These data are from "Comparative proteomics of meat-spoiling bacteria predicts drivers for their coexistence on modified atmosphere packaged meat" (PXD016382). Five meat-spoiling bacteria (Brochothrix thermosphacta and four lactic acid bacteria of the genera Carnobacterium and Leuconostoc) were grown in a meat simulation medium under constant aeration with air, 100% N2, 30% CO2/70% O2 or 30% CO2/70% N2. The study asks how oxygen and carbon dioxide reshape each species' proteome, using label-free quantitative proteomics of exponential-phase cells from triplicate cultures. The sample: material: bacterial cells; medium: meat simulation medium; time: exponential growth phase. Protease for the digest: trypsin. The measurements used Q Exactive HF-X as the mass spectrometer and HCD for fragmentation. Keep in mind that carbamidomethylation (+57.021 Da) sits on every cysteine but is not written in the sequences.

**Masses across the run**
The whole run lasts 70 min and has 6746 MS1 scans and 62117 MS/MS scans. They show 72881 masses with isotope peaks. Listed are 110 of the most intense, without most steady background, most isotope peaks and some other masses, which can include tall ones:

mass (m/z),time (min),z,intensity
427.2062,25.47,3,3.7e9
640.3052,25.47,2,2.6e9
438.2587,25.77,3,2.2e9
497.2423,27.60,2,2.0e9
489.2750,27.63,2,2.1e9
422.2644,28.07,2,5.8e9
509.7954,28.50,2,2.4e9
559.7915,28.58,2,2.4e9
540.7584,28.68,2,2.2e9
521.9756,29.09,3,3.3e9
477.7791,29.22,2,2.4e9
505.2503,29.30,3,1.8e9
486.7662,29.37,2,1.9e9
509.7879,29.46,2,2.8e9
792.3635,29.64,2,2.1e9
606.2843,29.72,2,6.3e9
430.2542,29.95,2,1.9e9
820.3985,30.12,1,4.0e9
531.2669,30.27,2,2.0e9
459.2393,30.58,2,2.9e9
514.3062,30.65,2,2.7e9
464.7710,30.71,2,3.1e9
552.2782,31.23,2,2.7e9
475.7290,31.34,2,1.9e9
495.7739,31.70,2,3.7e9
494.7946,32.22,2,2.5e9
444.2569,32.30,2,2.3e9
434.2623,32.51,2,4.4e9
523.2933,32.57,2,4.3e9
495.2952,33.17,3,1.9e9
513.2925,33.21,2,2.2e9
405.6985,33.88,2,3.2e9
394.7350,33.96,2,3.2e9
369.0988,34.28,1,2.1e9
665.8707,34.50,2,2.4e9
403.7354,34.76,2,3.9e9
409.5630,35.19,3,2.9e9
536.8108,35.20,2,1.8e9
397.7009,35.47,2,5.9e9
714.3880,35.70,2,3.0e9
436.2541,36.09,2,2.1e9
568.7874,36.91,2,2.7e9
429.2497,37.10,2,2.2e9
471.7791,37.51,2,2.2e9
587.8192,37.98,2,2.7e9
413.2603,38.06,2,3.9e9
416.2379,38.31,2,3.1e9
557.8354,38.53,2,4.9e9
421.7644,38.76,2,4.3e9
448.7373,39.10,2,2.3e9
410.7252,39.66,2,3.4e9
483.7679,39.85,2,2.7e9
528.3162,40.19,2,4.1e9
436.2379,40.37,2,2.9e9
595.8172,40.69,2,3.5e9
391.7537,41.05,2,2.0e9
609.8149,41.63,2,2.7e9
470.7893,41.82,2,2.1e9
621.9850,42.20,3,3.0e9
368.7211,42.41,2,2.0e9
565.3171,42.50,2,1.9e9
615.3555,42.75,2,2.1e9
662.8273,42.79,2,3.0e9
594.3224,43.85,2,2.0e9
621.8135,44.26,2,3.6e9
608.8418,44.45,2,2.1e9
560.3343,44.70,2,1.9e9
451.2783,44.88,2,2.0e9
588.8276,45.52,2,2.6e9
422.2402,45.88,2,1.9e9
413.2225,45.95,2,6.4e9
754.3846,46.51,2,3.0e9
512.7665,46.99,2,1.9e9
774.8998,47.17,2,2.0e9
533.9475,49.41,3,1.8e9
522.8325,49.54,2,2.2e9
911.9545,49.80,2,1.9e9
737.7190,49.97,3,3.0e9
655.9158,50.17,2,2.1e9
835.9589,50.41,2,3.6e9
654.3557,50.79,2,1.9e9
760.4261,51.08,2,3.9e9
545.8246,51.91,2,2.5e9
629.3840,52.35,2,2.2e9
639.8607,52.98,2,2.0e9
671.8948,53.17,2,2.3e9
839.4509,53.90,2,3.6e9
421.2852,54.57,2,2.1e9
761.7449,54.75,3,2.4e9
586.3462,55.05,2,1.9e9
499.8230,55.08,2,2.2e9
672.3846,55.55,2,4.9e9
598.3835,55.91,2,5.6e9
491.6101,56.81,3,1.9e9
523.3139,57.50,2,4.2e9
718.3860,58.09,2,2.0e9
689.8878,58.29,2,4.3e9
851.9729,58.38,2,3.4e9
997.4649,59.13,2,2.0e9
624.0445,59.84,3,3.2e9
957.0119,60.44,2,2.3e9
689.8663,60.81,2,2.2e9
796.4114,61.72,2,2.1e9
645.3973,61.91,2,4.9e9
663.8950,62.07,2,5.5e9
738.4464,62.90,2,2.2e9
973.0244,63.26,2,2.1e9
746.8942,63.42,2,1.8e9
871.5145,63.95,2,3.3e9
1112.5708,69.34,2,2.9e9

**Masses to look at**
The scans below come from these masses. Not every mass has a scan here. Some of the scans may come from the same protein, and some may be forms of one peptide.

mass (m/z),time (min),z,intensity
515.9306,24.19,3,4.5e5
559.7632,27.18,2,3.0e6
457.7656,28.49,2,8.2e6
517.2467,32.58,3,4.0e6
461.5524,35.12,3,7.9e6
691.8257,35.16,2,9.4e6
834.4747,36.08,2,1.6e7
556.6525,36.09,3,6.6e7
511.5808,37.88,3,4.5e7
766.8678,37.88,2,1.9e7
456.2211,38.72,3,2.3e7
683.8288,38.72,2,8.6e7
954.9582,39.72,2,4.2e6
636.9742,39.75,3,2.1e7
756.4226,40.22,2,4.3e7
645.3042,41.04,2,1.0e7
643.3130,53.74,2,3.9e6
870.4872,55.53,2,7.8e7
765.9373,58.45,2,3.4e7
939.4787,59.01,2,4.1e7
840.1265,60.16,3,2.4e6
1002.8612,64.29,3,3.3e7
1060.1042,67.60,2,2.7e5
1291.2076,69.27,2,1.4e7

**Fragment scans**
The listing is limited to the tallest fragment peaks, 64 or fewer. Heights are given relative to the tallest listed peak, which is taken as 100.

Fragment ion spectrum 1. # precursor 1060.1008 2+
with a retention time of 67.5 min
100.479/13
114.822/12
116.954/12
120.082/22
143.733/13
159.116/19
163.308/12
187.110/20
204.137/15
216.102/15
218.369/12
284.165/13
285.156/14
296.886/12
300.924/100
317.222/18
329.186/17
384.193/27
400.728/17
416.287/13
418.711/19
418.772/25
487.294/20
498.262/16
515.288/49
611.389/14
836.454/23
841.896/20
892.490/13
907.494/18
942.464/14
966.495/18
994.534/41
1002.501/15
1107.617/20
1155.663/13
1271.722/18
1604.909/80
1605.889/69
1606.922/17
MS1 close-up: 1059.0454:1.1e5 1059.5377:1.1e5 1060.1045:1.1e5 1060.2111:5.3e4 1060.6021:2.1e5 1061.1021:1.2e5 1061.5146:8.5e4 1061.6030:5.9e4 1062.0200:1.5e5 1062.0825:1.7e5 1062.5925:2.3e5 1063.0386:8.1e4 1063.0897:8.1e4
Peptide: SVTNLPSSLLLSAGTDFVLGK (0.90)
Source protein: Regulatory protein MsrR (CKN69_10095, A0A5F0MC31)
Fragment ions:
  1604.909 y16
  515.288 b5
  994.534 y10
  384.193 b4-H2O
  836.454 y8
  120.082 immonium F
  1107.617 y11
  187.110 b2
  487.294 a5
  159.116 a2
  907.494 y9
  317.222 y3
  329.186 int TNL
  498.262 b5-NH3
  204.137 y2
  216.102 int TN

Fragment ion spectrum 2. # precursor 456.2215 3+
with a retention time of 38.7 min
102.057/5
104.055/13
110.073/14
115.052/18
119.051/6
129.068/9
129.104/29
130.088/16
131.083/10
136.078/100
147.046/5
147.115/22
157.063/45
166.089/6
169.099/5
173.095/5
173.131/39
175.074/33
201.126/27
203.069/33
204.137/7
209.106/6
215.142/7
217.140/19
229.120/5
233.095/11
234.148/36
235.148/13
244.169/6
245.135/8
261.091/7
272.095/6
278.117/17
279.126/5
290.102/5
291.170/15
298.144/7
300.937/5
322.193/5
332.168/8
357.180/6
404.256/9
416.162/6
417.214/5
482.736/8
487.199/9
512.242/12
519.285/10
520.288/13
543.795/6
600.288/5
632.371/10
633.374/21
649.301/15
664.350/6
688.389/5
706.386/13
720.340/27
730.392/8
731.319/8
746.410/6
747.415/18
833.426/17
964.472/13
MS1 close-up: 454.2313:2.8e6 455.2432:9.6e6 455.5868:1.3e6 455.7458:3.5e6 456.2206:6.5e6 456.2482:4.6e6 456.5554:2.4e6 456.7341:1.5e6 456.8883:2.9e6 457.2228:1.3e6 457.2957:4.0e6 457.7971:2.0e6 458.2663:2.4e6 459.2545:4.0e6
Peptide: SDSLMIAHYDSK (0.99)
Source protein: Regulatory protein MsrR (CKN69_10095, A0A5F0MC31)
Fragment ions:
  136.078 immonium Y
  173.131 int SL-CO
  234.148 y2
  203.069 b2
  175.074 a2
  129.104 y1-H2O
  720.340 y6
  201.126 int SL
  147.115 y1
  217.140 int LM-CO
  833.426 y7
  130.088 y1-NH3
  649.301 y5
  110.073 immonium H
  964.472 y8
  104.055 immonium M
  512.242 y4
  487.199 int AHYD
  245.135 int LM
  482.736 y8^2
  332.168 int SLM
  209.106 int AH
  166.089 y3-H2O^2
  416.162 int HYD
  272.095 b3-H2O
  417.214 y7^2
  322.193 int IAH
  290.102 b3
Likely co-fragmented peptide: YNIDISGK [z=2] - y2 204.137, b2 278.117, y3 291.170, y4 404.256, y5 519.285, y6 632.371, y7 746.410

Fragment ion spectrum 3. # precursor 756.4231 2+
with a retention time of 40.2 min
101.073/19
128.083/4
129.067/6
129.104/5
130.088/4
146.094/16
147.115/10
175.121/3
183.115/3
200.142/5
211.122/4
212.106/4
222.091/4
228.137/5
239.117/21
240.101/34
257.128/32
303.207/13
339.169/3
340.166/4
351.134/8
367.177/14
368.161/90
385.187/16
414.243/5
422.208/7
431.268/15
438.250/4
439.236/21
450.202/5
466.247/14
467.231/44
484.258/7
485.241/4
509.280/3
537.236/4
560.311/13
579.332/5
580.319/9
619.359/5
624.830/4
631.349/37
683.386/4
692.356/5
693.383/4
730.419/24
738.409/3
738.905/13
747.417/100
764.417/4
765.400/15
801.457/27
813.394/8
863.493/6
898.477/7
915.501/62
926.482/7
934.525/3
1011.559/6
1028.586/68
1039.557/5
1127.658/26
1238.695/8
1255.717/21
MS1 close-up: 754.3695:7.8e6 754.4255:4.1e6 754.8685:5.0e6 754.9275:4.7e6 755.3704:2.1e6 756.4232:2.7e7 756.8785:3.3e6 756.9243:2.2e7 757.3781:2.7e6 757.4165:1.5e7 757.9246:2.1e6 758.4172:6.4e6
Peptide: QQQVLNAVAEQGVK (0.99)
Source protein: Regulatory protein MsrR (CKN69_10095, A0A5F0MC31)
Fragment ions:
  747.417 p-H2O^2
  368.161 b3-NH3
  1028.586 y10
  915.501 y9
  467.231 b4-NH3
  631.349 y6
  240.101 b2-NH3
  257.128 b2
  801.457 y8
  1127.658 y11
  730.419 y7
  239.117 b2-H2O
  1255.717 y12
  101.073 a1
  385.187 b3
  765.400 b7-NH3
  431.268 y4
  466.247 b4-H2O
  367.177 b3-H2O
  560.311 y5
  303.207 y3
  147.115 y1
  580.319 b5-NH3
  1238.695 y12-NH3
  484.258 b4
  898.477 y9-NH3
  1011.559 y10-NH3
  619.359 y12-H2O^2
  228.137 int QV
  579.332 b5-H2O
  129.104 y1-H2O
  200.142 int QV-CO
  414.243 y4-NH3
  764.417 b7-H2O
  130.088 y1-NH3
  683.386 y13-H2O^2
  693.383 b6-H2O
  934.525 b9-H2O

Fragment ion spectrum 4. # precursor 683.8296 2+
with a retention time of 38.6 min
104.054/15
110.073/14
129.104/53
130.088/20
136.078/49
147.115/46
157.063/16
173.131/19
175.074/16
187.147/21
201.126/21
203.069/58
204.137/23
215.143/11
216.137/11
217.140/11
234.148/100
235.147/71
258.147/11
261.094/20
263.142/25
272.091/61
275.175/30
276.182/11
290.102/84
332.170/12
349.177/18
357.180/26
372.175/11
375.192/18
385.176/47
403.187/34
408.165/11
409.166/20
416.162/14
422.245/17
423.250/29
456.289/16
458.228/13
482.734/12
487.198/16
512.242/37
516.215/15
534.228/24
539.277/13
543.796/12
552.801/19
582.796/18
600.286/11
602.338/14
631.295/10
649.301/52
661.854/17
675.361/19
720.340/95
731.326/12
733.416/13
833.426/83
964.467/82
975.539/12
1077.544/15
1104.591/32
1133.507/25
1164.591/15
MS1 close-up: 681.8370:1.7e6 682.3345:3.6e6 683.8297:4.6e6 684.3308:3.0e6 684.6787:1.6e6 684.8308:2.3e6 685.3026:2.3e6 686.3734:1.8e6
The same neutral mass as scan 2, in a different charge state and at about the same time. Recurring here: scan 2's y1, y2, y4, y5, y6, y7, y8 and y8^2.
Peptide: SDSLMIAHYDSK (0.99)
Source protein: Regulatory protein MsrR (CKN69_10095, A0A5F0MC31)
Fragment ions:
  234.148 y2
  720.340 y6
  290.102 b3
  833.426 y7
  964.467 y8
  272.091 b3-H2O
  203.069 b2
  129.104 y1-H2O
  649.301 y5
  136.078 immonium Y
  385.176 b4-H2O
  147.115 y1
  512.242 y4
  403.187 b4
  1133.507 b10
  534.228 b5
  201.126 int SL
  130.088 y1-NH3
  173.131 int SL-CO
  349.177 y3
  375.192 a4
  582.796 y10^2
  487.198 int AHYD
  175.074 a2
  104.054 immonium M
  1077.544 y9
  516.215 b5-H2O
  1164.591 y10
  110.073 immonium H
  416.162 int HYD
  539.277 y9^2
  482.734 y8^2
  332.170 int SLM
  216.137 y2-H2O
  631.295 y5-H2O

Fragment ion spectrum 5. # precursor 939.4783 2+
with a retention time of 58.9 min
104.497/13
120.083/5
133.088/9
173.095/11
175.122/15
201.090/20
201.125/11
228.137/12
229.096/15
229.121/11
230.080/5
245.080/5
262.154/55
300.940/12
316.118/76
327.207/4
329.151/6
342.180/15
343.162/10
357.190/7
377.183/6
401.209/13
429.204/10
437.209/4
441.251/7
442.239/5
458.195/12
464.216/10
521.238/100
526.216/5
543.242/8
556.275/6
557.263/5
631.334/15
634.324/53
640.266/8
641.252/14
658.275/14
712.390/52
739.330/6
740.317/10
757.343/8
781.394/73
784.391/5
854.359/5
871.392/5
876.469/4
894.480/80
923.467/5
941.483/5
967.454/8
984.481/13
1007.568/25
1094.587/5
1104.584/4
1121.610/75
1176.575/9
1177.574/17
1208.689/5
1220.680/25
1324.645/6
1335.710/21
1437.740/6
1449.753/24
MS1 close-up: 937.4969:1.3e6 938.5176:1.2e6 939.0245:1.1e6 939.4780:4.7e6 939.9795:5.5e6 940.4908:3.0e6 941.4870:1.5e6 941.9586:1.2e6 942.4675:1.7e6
Peptide: AEDLNDVNILFIGSDSR (0.99)
Source protein: Regulatory protein MsrR (CKN69_10095, A0A5F0MC31)
Fragment ions:
  521.238 y5
  894.480 y8
  316.118 b3
  1121.610 y10
  781.394 y7
  262.154 y2
  634.324 y6
  1007.568 y9
  1220.680 y11
  1449.753 y13
  1335.710 y12
  201.090 b2
  175.122 y1
  658.275 b6
  641.252 b6-NH3
  984.481 b9
  401.209 a4
  458.195 int DLND
  228.137 int LN
  201.125 int DL-CO
  229.121 int DL
  173.095 a2
  429.204 b4
  740.317 b7-NH3
  464.216 y4
  757.343 b7
  967.454 b9-NH3
  640.266 b6-H2O
  377.183 y3
  329.151 int NDV
  739.330 b7-H2O
  245.080 int ED
  120.083 immonium F
  230.080 int ND
  442.239 int LNDV
  854.359 b8-NH3
  526.216 b5-NH3
  871.392 b8
  327.207 int VNI
  1104.584 y10-NH3
  876.469 y8-H2O

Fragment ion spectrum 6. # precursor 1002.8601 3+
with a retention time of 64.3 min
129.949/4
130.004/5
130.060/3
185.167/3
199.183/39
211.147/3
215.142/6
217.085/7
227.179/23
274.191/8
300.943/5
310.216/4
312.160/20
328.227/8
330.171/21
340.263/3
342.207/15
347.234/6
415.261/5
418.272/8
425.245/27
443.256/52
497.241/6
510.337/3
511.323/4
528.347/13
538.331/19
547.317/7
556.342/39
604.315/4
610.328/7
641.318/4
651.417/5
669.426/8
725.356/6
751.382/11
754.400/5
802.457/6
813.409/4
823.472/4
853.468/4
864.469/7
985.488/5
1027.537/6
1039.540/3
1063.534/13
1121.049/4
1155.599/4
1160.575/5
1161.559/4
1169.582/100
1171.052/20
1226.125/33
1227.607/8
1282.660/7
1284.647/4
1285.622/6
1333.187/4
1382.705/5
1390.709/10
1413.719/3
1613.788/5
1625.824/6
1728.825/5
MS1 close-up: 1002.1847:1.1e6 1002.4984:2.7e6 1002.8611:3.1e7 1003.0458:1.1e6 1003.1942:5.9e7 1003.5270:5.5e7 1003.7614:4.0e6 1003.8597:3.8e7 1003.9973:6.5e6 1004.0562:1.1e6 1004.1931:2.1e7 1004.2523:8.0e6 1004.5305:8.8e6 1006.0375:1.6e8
Peptide: IIDTLLPDGVQIDAEKDMSEYIEASIK (0.99)
Source protein: Regulatory protein MsrR (CKN69_10095, A0A5F0MC31)
Fragment ions:
  1169.582 y21^2
  443.256 b4
  556.342 b5
  199.183 a2
  1226.125 y22^2
  425.245 b4-H2O
  227.179 b2
  330.171 int IDT
  312.160 int IDT-H2O
  538.331 b5-H2O
  342.207 b3
  1063.534 y19^2
  528.347 a5
  1390.709 y25^2
  669.426 b6
  328.227 int TLL
  418.272 y4
  217.085 int DT
  610.328 int PDGVQI
  547.317 y5
  1282.660 y23^2
  215.142 int TL
  347.234 y3
  1285.622 y11
  497.241 int PDGVQ
  415.261 a4
  651.417 b6-H2O
  985.488 y17^2
  1613.788 y14
  1160.575 y21-H2O^2
  1728.825 y15
  1333.187 y24^2
  1121.049 y20^2
  310.216 int TLL-H2O
  823.472 y7
  1039.540 y9
  211.147 int LP
  1413.719 y12

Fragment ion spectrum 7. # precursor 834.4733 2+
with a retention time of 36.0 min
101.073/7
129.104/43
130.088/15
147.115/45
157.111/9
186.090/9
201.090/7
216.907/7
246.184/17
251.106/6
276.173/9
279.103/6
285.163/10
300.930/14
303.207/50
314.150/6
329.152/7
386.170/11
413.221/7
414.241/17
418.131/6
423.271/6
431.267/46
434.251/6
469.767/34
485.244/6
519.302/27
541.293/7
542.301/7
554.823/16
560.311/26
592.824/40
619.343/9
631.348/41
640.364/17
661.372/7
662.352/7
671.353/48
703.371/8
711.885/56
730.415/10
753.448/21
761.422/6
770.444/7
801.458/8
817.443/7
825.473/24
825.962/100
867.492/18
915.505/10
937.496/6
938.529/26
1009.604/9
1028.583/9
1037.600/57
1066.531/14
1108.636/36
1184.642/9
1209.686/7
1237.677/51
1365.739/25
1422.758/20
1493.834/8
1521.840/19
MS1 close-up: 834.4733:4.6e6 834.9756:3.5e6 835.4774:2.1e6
Against scan 3, this peptide measures about 156.10 Da heavier. Recurring here: that scan's y3, y4, y5, y6, y7, y8, y9 and y10. Moved by the same mass: scan 3's b3 to 541.293 (b4 here), b4 to 640.364 (b5 here).
Peptide: RQQQVLNAVAEQGVK (0.99)
Source protein: Regulatory protein MsrR (CKN69_10095, A0A5F0MC31)
Fragment ions:
  825.962 p-NH3^2
  1037.600 b9
  711.885 b13^2
  1237.677 b11
  303.207 y3
  431.267 y4
  147.115 y1
  129.104 y1-H2O
  631.348 y6
  1108.636 b10
  469.767 b8^2
  519.302 b9^2
  560.311 y5
  938.529 b8
  1365.739 b12
  825.473 p-H2O^2
  753.448 b6
  1422.758 b13
  1521.840 b14
  867.492 b7
  246.184 y2
  640.364 b5
  414.241 y4-NH3
  554.823 b10^2
  130.088 y1-NH3
  386.170 int AEQG
  730.415 y7
  915.505 y9
  1009.604 a9
  186.090 int NA
  619.343 b11^2
  1028.583 y10
  703.371 b13-NH3^2
  801.458 y8
  1493.834 y14-H2O
  542.301 y5-H2O
  101.073 immonium Q
  1209.686 a11
  329.152 int AEQ
  201.090 int AE
  541.293 b4
  434.251 b7^2
  761.422 b14^2

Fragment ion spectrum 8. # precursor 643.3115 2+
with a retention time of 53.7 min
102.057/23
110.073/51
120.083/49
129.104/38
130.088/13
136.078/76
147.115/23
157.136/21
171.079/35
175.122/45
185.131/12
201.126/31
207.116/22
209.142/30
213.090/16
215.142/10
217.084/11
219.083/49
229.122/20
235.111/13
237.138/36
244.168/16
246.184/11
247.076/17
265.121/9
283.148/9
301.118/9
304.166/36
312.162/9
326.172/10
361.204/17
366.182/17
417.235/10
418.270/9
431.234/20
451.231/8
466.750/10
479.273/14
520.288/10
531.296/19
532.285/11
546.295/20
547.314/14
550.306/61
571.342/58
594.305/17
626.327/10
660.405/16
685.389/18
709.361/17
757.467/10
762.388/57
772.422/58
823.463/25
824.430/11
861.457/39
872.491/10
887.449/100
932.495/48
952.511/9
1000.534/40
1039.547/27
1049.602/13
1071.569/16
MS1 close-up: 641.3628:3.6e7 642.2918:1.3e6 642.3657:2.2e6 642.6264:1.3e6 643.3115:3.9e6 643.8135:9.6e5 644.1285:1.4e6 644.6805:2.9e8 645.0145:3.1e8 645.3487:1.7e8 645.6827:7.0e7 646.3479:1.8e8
Compared with scan 6, this peptide measures about 1720.95 Da lighter. The peaks in common include that scan's y4, y5, y7 and y9.
Peptide: DMSEYIEASIK (0.99)
Source protein: Regulatory protein MsrR (CKN69_10095, A0A5F0MC31)
Fragment ions:
  136.078 immonium Y
  219.083 a2
  129.104 y1-H2O
  1039.547 y9
  823.463 y7
  102.057 immonium E
  147.115 y1
  247.076 b2
  660.405 y6
  547.314 y5
  130.088 y1-NH3
  952.511 y8
  418.270 y4

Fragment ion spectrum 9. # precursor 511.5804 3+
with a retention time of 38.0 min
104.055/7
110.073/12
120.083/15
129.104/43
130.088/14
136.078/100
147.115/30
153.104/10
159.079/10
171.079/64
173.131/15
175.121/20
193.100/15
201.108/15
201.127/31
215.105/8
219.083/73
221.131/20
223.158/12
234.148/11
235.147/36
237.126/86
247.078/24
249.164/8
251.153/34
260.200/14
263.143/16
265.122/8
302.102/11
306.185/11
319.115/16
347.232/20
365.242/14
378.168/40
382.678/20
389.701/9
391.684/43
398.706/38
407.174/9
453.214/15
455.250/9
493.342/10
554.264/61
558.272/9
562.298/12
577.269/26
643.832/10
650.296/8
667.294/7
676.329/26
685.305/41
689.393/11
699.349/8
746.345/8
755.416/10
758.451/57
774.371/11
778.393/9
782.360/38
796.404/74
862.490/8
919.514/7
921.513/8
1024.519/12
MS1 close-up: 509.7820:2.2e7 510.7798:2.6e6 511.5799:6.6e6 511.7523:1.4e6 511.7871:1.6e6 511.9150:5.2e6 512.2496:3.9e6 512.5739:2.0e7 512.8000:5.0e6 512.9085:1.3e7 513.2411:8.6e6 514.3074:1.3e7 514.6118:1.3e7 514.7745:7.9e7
Peptide: DMYVDIPGHDKDK (0.99)
Source protein: Regulatory protein MsrR (CKN69_10095, A0A5F0MC31)
Fragment ions:
  136.078 immonium Y
  796.404 y7
  219.083 a2
  129.104 y1-H2O
  685.305 b12-NH3^2
  378.168 int YVD
  398.706 y7^2
  147.115 y1
  247.078 b2
  130.088 y1-NH3
  1024.519 y9
  110.073 immonium H
  562.298 y10^2
  643.832 y11^2
  455.250 y8^2
  778.393 y7-H2O
  407.174 int PGHD
  389.701 y7-H2O^2
  650.296 int PGHDKD
  699.349 y6
  104.055 immonium M

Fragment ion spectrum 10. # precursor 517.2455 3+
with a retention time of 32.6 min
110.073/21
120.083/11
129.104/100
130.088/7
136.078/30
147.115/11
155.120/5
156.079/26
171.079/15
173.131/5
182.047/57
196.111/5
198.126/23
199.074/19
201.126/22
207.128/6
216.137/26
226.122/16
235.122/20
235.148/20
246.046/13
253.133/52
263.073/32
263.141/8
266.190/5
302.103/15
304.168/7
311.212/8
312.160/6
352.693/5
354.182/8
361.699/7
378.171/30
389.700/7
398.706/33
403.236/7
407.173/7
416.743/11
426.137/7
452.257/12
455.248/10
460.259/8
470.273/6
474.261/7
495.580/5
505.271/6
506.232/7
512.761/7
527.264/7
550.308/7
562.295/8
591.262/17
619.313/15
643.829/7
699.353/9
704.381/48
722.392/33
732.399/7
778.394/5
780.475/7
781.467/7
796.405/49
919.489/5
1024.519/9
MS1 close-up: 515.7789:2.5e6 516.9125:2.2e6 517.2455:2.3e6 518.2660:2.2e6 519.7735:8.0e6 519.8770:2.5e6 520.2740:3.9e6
Peptide: DM[Oxidation]YVDIPGHDKDK isolated at M+1 (0.99)
Source protein: Regulatory protein MsrR (CKN69_10095, A0A5F0MC31)
Fragment ions:
  129.104 y1-H2O
  796.405 y7
  398.706 y7^2
  263.073 b2
  378.171 int YVD
  136.078 immonium Y
  110.073 immonium H
  199.074 b2-CH4SO
  147.115 y1
  455.248 y8^2
  1024.519 y9
  699.353 y6
  562.295 y10^2
  643.829 y11^2
  407.173 int PGHD
  426.137 b3
  512.761 y9^2
  130.088 y1-NH3
  389.700 y7-H2O^2
  505.271 y4
  778.394 y7-H2O
  495.580 p-CH4SO^3

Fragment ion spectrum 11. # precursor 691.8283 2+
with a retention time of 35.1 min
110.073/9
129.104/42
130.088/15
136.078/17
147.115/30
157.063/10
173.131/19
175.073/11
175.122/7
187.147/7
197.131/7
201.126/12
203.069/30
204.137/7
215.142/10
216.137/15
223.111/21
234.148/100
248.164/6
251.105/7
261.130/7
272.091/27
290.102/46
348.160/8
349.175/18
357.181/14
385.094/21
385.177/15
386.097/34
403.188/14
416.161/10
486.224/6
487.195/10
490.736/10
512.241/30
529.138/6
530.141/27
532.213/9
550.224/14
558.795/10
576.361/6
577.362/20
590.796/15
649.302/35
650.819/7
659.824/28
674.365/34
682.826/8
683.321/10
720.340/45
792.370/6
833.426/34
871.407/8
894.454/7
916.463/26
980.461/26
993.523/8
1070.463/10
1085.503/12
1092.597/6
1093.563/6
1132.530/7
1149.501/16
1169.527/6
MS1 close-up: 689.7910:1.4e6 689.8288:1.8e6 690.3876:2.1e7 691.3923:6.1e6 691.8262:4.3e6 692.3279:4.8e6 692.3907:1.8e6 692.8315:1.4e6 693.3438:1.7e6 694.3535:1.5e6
Compared with scan 4, this peptide measures about 16.00 Da heavier. Shared peaks include scan 4's b4, y1, y2, y3, y4, y5, y6 and y7. Moved by the same mass, divided by the ion's charge: scan 4's b5 to 550.224, b10 to 1149.501, y8 to 980.461, y8^2 to 490.736, y10^2 to 590.796.
Peptide: SDSLM[Oxidation]IAHYDSK (0.99)
Source protein: Regulatory protein MsrR (CKN69_10095, A0A5F0MC31)
Fragment ions:
  234.148 y2
  290.102 b3
  720.340 y6
  129.104 y1-H2O
  649.302 y5
  833.426 y7
  147.115 y1
  203.069 b2
  512.241 y4
  659.824 p-CH4SO^2
  272.091 b3-H2O
  916.463 y8-CH4SO
  980.461 y8
  173.131 int SL-CO
  349.175 y3
  136.078 immonium Y
  1149.501 b10
  130.088 y1-NH3
  216.137 y2-H2O
  590.796 y10^2
  385.177 b4-H2O
  403.188 b4
  550.224 b5
  201.126 int SL
  1085.503 b10-CH4SO
  175.073 a2
  558.795 y10-CH4SO^2
  416.161 int HYD
  490.736 y8^2
  683.321 p-H2O^2 iso1
  110.073 immonium H
  532.213 b5-H2O
  871.407 b8
  682.826 p-H2O^2
  261.130 int LM[Oxidation]
  486.224 b5-CH4SO

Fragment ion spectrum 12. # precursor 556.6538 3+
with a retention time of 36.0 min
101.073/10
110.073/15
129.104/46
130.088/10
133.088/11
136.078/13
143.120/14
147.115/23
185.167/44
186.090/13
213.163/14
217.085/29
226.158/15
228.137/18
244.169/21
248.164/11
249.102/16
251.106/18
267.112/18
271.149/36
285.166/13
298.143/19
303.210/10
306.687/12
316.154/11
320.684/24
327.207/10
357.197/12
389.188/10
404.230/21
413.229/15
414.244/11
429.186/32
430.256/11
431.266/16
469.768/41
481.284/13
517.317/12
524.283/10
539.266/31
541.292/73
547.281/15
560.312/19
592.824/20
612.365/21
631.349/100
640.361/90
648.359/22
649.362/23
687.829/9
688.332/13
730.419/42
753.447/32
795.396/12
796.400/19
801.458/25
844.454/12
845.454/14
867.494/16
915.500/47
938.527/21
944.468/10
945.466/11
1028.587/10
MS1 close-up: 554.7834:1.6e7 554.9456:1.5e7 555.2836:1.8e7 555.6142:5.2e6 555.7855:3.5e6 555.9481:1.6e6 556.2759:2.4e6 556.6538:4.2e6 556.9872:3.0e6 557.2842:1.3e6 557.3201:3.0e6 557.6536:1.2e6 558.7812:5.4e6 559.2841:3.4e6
Same neutral mass as scan 7, at another charge and at about the same time. The peaks in common include that scan's y3, y4, y5, y6, y7, y8, y9 and y10.
Peptide: RQQQVLNAVAEQGVK (0.99)
Source protein: Regulatory protein MsrR (CKN69_10095, A0A5F0MC31)
Fragment ions:
  631.349 y6
  640.361 b5
  541.292 b4
  915.500 y9
  129.104 y1-H2O
  185.167 int VL-CO
  730.419 y7
  469.768 b8^2
  271.149 b4^2
  753.447 b6
  801.458 y8
  320.684 b5^2
  147.115 y1
  612.365 a5
  938.527 b8
  560.312 y5
  228.137 int QV
  431.266 y4
  867.494 b7
  413.229 b3
  213.163 int VL
  186.090 int NA
  357.197 y7-NH3^2
  414.244 y4-NH3
  101.073 immonium Q
  130.088 y1-NH3
  303.210 y3
  327.207 int VLN
  1028.587 y10

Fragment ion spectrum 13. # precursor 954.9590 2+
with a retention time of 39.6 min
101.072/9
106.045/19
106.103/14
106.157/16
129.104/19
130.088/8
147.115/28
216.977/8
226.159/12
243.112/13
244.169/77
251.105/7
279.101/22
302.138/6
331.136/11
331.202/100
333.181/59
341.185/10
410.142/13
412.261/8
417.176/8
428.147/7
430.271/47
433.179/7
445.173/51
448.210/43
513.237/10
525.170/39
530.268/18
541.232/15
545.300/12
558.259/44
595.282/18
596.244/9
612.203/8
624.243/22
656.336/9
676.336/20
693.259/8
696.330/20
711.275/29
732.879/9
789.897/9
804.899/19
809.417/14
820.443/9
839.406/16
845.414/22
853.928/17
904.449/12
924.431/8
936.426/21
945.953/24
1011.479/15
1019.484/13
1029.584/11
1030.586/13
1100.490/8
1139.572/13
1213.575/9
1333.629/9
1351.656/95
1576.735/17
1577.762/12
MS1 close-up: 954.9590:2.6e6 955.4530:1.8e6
Peptide: SDQNLPDKSDITFN[Deamidated]GEK (0.99)
Source protein: Regulatory protein MsrR (CKN69_10095, A0A5F0MC31)
Fragment ions:
  1351.656 y12
  333.181 y3
  445.173 b4
  558.259 b5
  448.210 y4
  147.115 y1
  945.953 p-H2O^2
  845.414 y15-NH3^2
  676.336 y12^2
  696.330 y6
  129.104 y1-H2O
  530.268 a5
  595.282 y5
  1576.735 b14
  853.928 y15^2
  1011.479 y9
  541.232 b5-NH3
  809.417 y7
  243.112 int QN
  1139.572 y10
  341.185 int PDK
  732.879 y13^2
  656.336 int PDKSDI
  789.897 y14^2
  101.072 immonium Q
  1213.575 b11
  130.088 y1-NH3
  417.176 a4
  428.147 b4-NH3

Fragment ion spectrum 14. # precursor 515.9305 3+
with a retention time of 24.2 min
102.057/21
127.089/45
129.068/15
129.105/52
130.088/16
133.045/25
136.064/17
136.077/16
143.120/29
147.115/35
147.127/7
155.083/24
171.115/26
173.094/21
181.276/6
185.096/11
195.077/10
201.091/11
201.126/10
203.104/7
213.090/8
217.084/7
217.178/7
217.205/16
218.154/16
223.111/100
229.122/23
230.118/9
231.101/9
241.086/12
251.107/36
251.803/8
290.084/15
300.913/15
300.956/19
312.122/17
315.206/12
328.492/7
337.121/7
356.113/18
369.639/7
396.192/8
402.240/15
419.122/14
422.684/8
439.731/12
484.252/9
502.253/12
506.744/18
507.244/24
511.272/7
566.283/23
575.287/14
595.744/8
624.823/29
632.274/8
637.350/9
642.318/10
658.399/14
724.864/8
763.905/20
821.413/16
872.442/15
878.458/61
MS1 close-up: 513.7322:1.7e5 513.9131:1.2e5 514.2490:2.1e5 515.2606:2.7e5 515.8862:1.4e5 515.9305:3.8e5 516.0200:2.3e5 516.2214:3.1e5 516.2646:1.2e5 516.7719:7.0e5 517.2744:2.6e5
Peptide: unidentified

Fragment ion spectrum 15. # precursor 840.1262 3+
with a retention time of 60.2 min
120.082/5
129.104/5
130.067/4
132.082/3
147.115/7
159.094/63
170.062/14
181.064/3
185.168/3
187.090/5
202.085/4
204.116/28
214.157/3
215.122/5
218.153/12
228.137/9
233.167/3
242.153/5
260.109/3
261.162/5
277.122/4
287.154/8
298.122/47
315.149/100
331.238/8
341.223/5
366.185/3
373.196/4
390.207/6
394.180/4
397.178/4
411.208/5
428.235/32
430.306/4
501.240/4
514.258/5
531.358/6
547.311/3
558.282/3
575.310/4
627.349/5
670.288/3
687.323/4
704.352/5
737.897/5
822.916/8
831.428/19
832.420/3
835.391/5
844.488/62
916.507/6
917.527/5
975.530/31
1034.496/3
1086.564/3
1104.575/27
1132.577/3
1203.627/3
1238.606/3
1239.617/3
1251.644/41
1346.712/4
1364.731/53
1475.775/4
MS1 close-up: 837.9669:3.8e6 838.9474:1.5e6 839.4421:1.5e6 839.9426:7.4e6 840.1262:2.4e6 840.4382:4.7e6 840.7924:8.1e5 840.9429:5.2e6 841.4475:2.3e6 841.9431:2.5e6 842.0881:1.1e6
Peptide: unassigned

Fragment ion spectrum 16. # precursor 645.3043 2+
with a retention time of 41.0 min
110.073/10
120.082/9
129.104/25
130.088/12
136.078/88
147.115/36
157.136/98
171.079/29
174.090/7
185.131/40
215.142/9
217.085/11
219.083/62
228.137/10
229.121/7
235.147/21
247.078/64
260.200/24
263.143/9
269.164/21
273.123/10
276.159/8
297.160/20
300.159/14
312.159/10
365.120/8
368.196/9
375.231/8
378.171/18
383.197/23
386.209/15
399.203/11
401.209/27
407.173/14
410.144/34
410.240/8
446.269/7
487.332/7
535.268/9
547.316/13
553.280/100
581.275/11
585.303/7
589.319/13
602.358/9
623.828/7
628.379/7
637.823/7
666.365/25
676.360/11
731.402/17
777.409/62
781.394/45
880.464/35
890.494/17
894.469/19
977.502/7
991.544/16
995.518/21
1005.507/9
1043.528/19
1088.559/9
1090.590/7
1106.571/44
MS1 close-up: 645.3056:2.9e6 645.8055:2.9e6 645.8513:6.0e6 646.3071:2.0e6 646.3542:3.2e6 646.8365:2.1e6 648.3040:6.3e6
Compared with scan 9, the neutral mass is about 243.13 Da lighter. The peaks in common include scan 9's b2 and y1. Shifted by that mass: that scan's y7 to 553.280 (y5 here), y9 to 781.394 (y7 here).
Peptide: DMYVDIPGHDK (0.99)
Source protein: Regulatory protein MsrR (CKN69_10095, A0A5F0MC31)
Fragment ions:
  553.280 y5
  136.078 immonium Y
  247.078 b2
  219.083 a2
  781.394 y7
  147.115 y1
  880.464 y8
  410.144 b3
  666.365 y6
  129.104 y1-H2O
  383.197 int DIPG
  1043.528 y9
  378.171 int YVD
  407.173 int PGHD
  130.088 y1-NH3
  399.203 y3
  110.073 immonium H
  535.268 y5-H2O
Likely co-fragmented peptide: AIDTITETAVEK [z=2] - b2 185.131, y2 276.159, b3 300.159, y3 375.231, b4 401.209, y4 446.269, y5 547.316, y6 676.360, y7 777.409, y8 890.494, y9 991.544, y10 1106.571

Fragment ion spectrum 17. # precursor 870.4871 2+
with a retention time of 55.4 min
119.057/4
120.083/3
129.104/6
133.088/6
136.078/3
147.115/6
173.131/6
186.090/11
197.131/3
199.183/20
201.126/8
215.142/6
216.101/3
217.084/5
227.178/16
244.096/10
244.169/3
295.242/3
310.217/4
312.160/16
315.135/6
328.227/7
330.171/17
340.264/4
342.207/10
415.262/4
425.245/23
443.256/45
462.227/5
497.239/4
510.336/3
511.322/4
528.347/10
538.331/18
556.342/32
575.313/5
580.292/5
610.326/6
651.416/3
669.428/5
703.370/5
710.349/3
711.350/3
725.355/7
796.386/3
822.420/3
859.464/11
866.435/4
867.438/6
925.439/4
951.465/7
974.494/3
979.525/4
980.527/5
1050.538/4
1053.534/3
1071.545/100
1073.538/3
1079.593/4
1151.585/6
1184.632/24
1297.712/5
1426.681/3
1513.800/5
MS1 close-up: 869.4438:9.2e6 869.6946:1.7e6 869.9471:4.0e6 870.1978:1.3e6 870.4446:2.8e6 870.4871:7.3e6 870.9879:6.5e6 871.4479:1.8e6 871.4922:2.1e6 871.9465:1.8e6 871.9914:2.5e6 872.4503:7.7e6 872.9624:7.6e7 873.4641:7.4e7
Relative to scan 6, the neutral mass is about 1266.60 Da lighter. The peaks in common include scan 6's b2, b3, b4, b5 and b6. Moved by the same mass: scan 6's y12 to 147.115 (y1 here), y15 to 462.227 (y4 here).
Peptide: IIDTLLPDGVQIDAEK (0.99)
Source protein: Regulatory protein MsrR (CKN69_10095, A0A5F0MC31)
Fragment ions:
  1071.545 y10
  443.256 b4
  556.342 b5
  1184.632 y11
  425.245 b4-H2O
  199.183 a2
  538.331 b5-H2O
  330.171 y3-NH3
  227.178 b2
  859.464 y8
  342.207 b3
  528.347 a5
  328.227 int TLL
  215.142 int TL
  610.326 int PDGVQI
  129.104 y1-H2O
  147.115 y1
  462.227 y4
  703.370 y6
  1513.800 y14
  575.313 y5
  217.084 int DT
  669.428 b6
  1297.712 y12
  310.217 int TLL-H2O
  497.239 int PDGVQ
  415.262 a4
  1053.534 y10-H2O
  651.416 b6-H2O
  974.494 y9
  197.131 int TL-H2O

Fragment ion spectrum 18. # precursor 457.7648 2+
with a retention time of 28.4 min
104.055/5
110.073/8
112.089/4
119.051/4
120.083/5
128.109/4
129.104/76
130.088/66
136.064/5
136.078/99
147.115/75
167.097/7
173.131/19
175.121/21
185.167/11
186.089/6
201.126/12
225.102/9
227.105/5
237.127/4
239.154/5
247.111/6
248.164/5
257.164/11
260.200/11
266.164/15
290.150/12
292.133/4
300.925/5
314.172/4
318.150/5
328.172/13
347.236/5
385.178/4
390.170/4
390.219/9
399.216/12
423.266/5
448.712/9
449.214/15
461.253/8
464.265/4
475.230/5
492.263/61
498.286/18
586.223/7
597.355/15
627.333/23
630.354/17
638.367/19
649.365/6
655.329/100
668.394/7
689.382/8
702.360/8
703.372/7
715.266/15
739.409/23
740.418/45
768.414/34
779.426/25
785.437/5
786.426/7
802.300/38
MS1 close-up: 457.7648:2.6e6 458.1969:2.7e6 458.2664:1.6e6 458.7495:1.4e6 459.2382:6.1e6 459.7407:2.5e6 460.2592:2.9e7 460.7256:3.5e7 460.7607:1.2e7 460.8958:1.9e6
Peptide: KHM[Oxidation]ELLK (0.90)
Source protein: LacI family DNA-binding transcriptional regulator (MX635_07200, A0AAW8REV6)
Fragment ions:
  655.329 b5
  129.104 y1-H2O
  147.115 y1
  130.088 y1-NH3
  740.418 a6
  768.414 b6
  627.333 a5
  266.164 b2
  328.172 b5^2
  260.200 y2
  110.073 immonium H
  786.426 y6
  649.365 y5
  104.055 immonium M

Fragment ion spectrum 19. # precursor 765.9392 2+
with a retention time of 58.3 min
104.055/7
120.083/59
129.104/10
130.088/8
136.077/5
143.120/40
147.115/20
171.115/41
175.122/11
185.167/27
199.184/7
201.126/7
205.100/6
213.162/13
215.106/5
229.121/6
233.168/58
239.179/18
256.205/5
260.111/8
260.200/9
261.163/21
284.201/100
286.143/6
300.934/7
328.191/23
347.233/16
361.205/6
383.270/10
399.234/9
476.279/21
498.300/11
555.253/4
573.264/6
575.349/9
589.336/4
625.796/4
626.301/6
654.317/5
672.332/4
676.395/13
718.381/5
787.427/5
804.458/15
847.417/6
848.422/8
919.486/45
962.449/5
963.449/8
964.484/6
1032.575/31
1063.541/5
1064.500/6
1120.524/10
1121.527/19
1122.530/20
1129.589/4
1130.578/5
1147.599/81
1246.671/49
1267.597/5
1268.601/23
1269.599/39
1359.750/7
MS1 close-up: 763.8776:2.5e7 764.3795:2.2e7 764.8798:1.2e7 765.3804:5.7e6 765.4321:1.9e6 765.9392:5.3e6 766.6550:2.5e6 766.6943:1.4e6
Peptide: unidentified

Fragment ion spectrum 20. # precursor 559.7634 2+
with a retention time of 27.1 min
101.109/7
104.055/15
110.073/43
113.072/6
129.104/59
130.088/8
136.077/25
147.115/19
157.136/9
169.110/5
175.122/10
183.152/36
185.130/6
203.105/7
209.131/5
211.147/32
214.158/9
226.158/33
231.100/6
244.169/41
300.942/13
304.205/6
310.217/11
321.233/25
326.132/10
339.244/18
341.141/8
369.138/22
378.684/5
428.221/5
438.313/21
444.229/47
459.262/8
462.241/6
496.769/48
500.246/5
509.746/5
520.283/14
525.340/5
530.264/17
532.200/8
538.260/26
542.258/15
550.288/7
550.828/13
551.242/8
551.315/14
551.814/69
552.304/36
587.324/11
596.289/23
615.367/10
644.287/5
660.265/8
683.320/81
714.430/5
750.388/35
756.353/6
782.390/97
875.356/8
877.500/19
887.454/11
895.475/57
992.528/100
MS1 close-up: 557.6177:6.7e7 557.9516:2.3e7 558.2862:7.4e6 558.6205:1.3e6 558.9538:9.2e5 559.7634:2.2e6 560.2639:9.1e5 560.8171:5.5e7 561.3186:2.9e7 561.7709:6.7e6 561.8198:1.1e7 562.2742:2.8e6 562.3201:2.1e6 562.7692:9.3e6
Peptide: no peptide assigned

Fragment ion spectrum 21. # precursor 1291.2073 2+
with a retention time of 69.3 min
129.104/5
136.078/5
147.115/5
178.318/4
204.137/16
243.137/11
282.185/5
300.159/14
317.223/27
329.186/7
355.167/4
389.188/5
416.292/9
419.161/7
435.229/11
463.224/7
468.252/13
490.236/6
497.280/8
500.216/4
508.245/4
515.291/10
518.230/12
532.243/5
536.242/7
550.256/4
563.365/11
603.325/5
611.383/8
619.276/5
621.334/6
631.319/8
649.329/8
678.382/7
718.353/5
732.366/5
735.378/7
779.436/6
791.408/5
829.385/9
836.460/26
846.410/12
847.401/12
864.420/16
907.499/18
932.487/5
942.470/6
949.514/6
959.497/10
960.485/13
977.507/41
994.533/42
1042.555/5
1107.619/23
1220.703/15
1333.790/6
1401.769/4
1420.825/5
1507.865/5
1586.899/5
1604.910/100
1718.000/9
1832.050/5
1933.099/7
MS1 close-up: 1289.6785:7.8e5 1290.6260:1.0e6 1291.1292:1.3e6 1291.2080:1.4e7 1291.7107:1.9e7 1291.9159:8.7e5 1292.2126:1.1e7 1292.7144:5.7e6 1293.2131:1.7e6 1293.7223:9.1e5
Compared with scan 1, the neutral mass is about 462.21 Da heavier. The peaks in common include that scan's y2, y3, y8, y9, y10, y11 and y16. Shifted by that mass: scan 1's b2 to 649.329 (b6 here), b5 to 977.507 (b9 here).
Peptide: IEGYSVTNLPSSLLLSAGTDFVLGK (0.99)
Source protein: Regulatory protein MsrR (CKN69_10095, A0A5F0MC31)
Fragment ions:
  1604.910 y16
  994.533 y10
  977.507 b9
  317.223 y3
  836.460 y8
  1107.619 y11
  907.499 y9
  204.137 y2
  864.420 b8
  1220.703 y12
  300.159 b3
  960.485 b9-NH3
  846.410 b8-H2O
  847.401 b8-NH3
  435.229 a4
  243.137 b2
  563.365 y5
  959.497 b9-H2O
  416.292 y4
  1718.000 y17
  649.329 b6
  631.319 b6-H2O
  611.383 int PSSLLL
  463.224 b4
  1933.099 y19
  329.186 int TNL
  1333.790 y13
  621.334 a6
  779.436 y7
  949.514 a9
  1586.899 y16-H2O
  1420.825 y14
  732.366 b7-H2O
  532.243 b5-H2O
  1832.050 y18
  136.078 immonium Y
  1507.865 y15
  147.115 y1
  129.104 y1-H2O
  550.256 b5

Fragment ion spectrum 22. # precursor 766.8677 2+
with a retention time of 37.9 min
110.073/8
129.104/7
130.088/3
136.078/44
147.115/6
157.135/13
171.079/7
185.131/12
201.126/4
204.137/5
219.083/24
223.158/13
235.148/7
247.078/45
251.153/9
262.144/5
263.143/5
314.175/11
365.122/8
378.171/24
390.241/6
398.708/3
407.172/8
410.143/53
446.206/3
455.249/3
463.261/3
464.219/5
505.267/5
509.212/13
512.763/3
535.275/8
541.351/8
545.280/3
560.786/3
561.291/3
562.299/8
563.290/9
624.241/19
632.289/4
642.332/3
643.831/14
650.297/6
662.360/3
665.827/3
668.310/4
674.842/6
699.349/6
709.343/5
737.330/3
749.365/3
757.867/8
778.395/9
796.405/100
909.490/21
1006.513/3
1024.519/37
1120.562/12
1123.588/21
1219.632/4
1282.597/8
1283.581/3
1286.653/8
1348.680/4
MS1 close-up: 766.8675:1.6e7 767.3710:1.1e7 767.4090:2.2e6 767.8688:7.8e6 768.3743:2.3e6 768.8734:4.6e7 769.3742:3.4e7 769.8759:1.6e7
The same neutral mass as scan 9, in a different charge state and at about the same time. Shared peaks include that scan's y1, y6, y7, y7^2, y8^2, y9, y10^2 and y11^2.
Peptide: DMYVDIPGHDKDK (0.99)
Source protein: Regulatory protein MsrR (CKN69_10095, A0A5F0MC31)
Fragment ions:
  796.405 y7
  410.143 b3
  247.078 b2
  136.078 immonium Y
  1024.519 y9
  378.171 int YVD
  219.083 a2
  909.490 y8
  1123.588 y10
  624.241 b5
  643.831 y11^2
  509.212 b4
  778.395 y7-H2O
  562.299 y10^2
  110.073 immonium H
  1286.653 y11
  757.867 p-H2O^2
  407.172 int PGHD
  129.104 y1-H2O
  235.148 int YV-CO
  390.241 y3
  147.115 y1
  650.297 int PGHDKD
  699.349 y6
  262.144 y2
  263.143 int YV
  505.267 y4
  737.330 b6
  642.332 y5
  398.708 y7^2
  130.088 y1-NH3
  1006.513 y9-H2O
  455.249 y8^2
  512.763 y9^2

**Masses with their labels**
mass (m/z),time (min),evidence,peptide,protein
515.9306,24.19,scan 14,unlabelled,-
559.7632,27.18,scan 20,unlabelled,-
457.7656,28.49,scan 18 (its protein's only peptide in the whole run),KHM[Oxidation]ELLK,LacI family DNA-binding transcriptional regulator (A0AAW8REV6) (rests on one peptide)
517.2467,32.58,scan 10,DM[Oxidation]YVDIPGHDKDK isolated at M+1,Regulatory protein MsrR (A0A5F0MC31)
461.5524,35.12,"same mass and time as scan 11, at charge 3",SDSLM[Oxidation]IAHYDSK,Regulatory protein MsrR (A0A5F0MC31)
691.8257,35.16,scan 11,SDSLM[Oxidation]IAHYDSK,Regulatory protein MsrR (A0A5F0MC31)
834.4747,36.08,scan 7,RQQQVLNAVAEQGVK,Regulatory protein MsrR (A0A5F0MC31)
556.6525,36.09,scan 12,RQQQVLNAVAEQGVK,Regulatory protein MsrR (A0A5F0MC31)
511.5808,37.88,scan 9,DMYVDIPGHDKDK,Regulatory protein MsrR (A0A5F0MC31)
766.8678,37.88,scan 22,DMYVDIPGHDKDK,Regulatory protein MsrR (A0A5F0MC31)
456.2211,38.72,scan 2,SDSLMIAHYDSK,Regulatory protein MsrR (A0A5F0MC31)
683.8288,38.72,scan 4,SDSLMIAHYDSK,Regulatory protein MsrR (A0A5F0MC31)
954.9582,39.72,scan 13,SDQNLPDKSDITFN[Deamidated]GEK,Regulatory protein MsrR (A0A5F0MC31)
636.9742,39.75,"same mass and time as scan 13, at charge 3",SDQNLPDKSDITFN[Deamidated]GEK,Regulatory protein MsrR (A0A5F0MC31)
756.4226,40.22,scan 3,QQQVLNAVAEQGVK,Regulatory protein MsrR (A0A5F0MC31)
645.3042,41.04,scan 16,DMYVDIPGHDK,Regulatory protein MsrR (A0A5F0MC31)
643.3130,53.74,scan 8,DMSEYIEASIK,Regulatory protein MsrR (A0A5F0MC31)
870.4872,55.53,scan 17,IIDTLLPDGVQIDAEK,Regulatory protein MsrR (A0A5F0MC31)
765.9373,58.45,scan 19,unlabelled,-
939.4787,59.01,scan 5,AEDLNDVNILFIGSDSR,Regulatory protein MsrR (A0A5F0MC31)
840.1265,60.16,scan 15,unlabelled,-
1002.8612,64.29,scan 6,IIDTLLPDGVQIDAEKDMSEYIEASIK,Regulatory protein MsrR (A0A5F0MC31)
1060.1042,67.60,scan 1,SVTNLPSSLLLSAGTDFVLGK,Regulatory protein MsrR (A0A5F0MC31)
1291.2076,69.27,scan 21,IEGYSVTNLPSSLLLSAGTDFVLGK,Regulatory protein MsrR (A0A5F0MC31)

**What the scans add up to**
- Scans 1, 2, 3, 4, 5, 6, 7, 8, 9, 10, 11, 12, 13, 16, 17, 21 and 22: 12 peptides of Regulatory protein MsrR (CKN69_10095, A0A5F0MC31). These scans cover residues 43-76, 83-94, 106-118, 157-183, 213-227 and 241-265 of its 309 residues.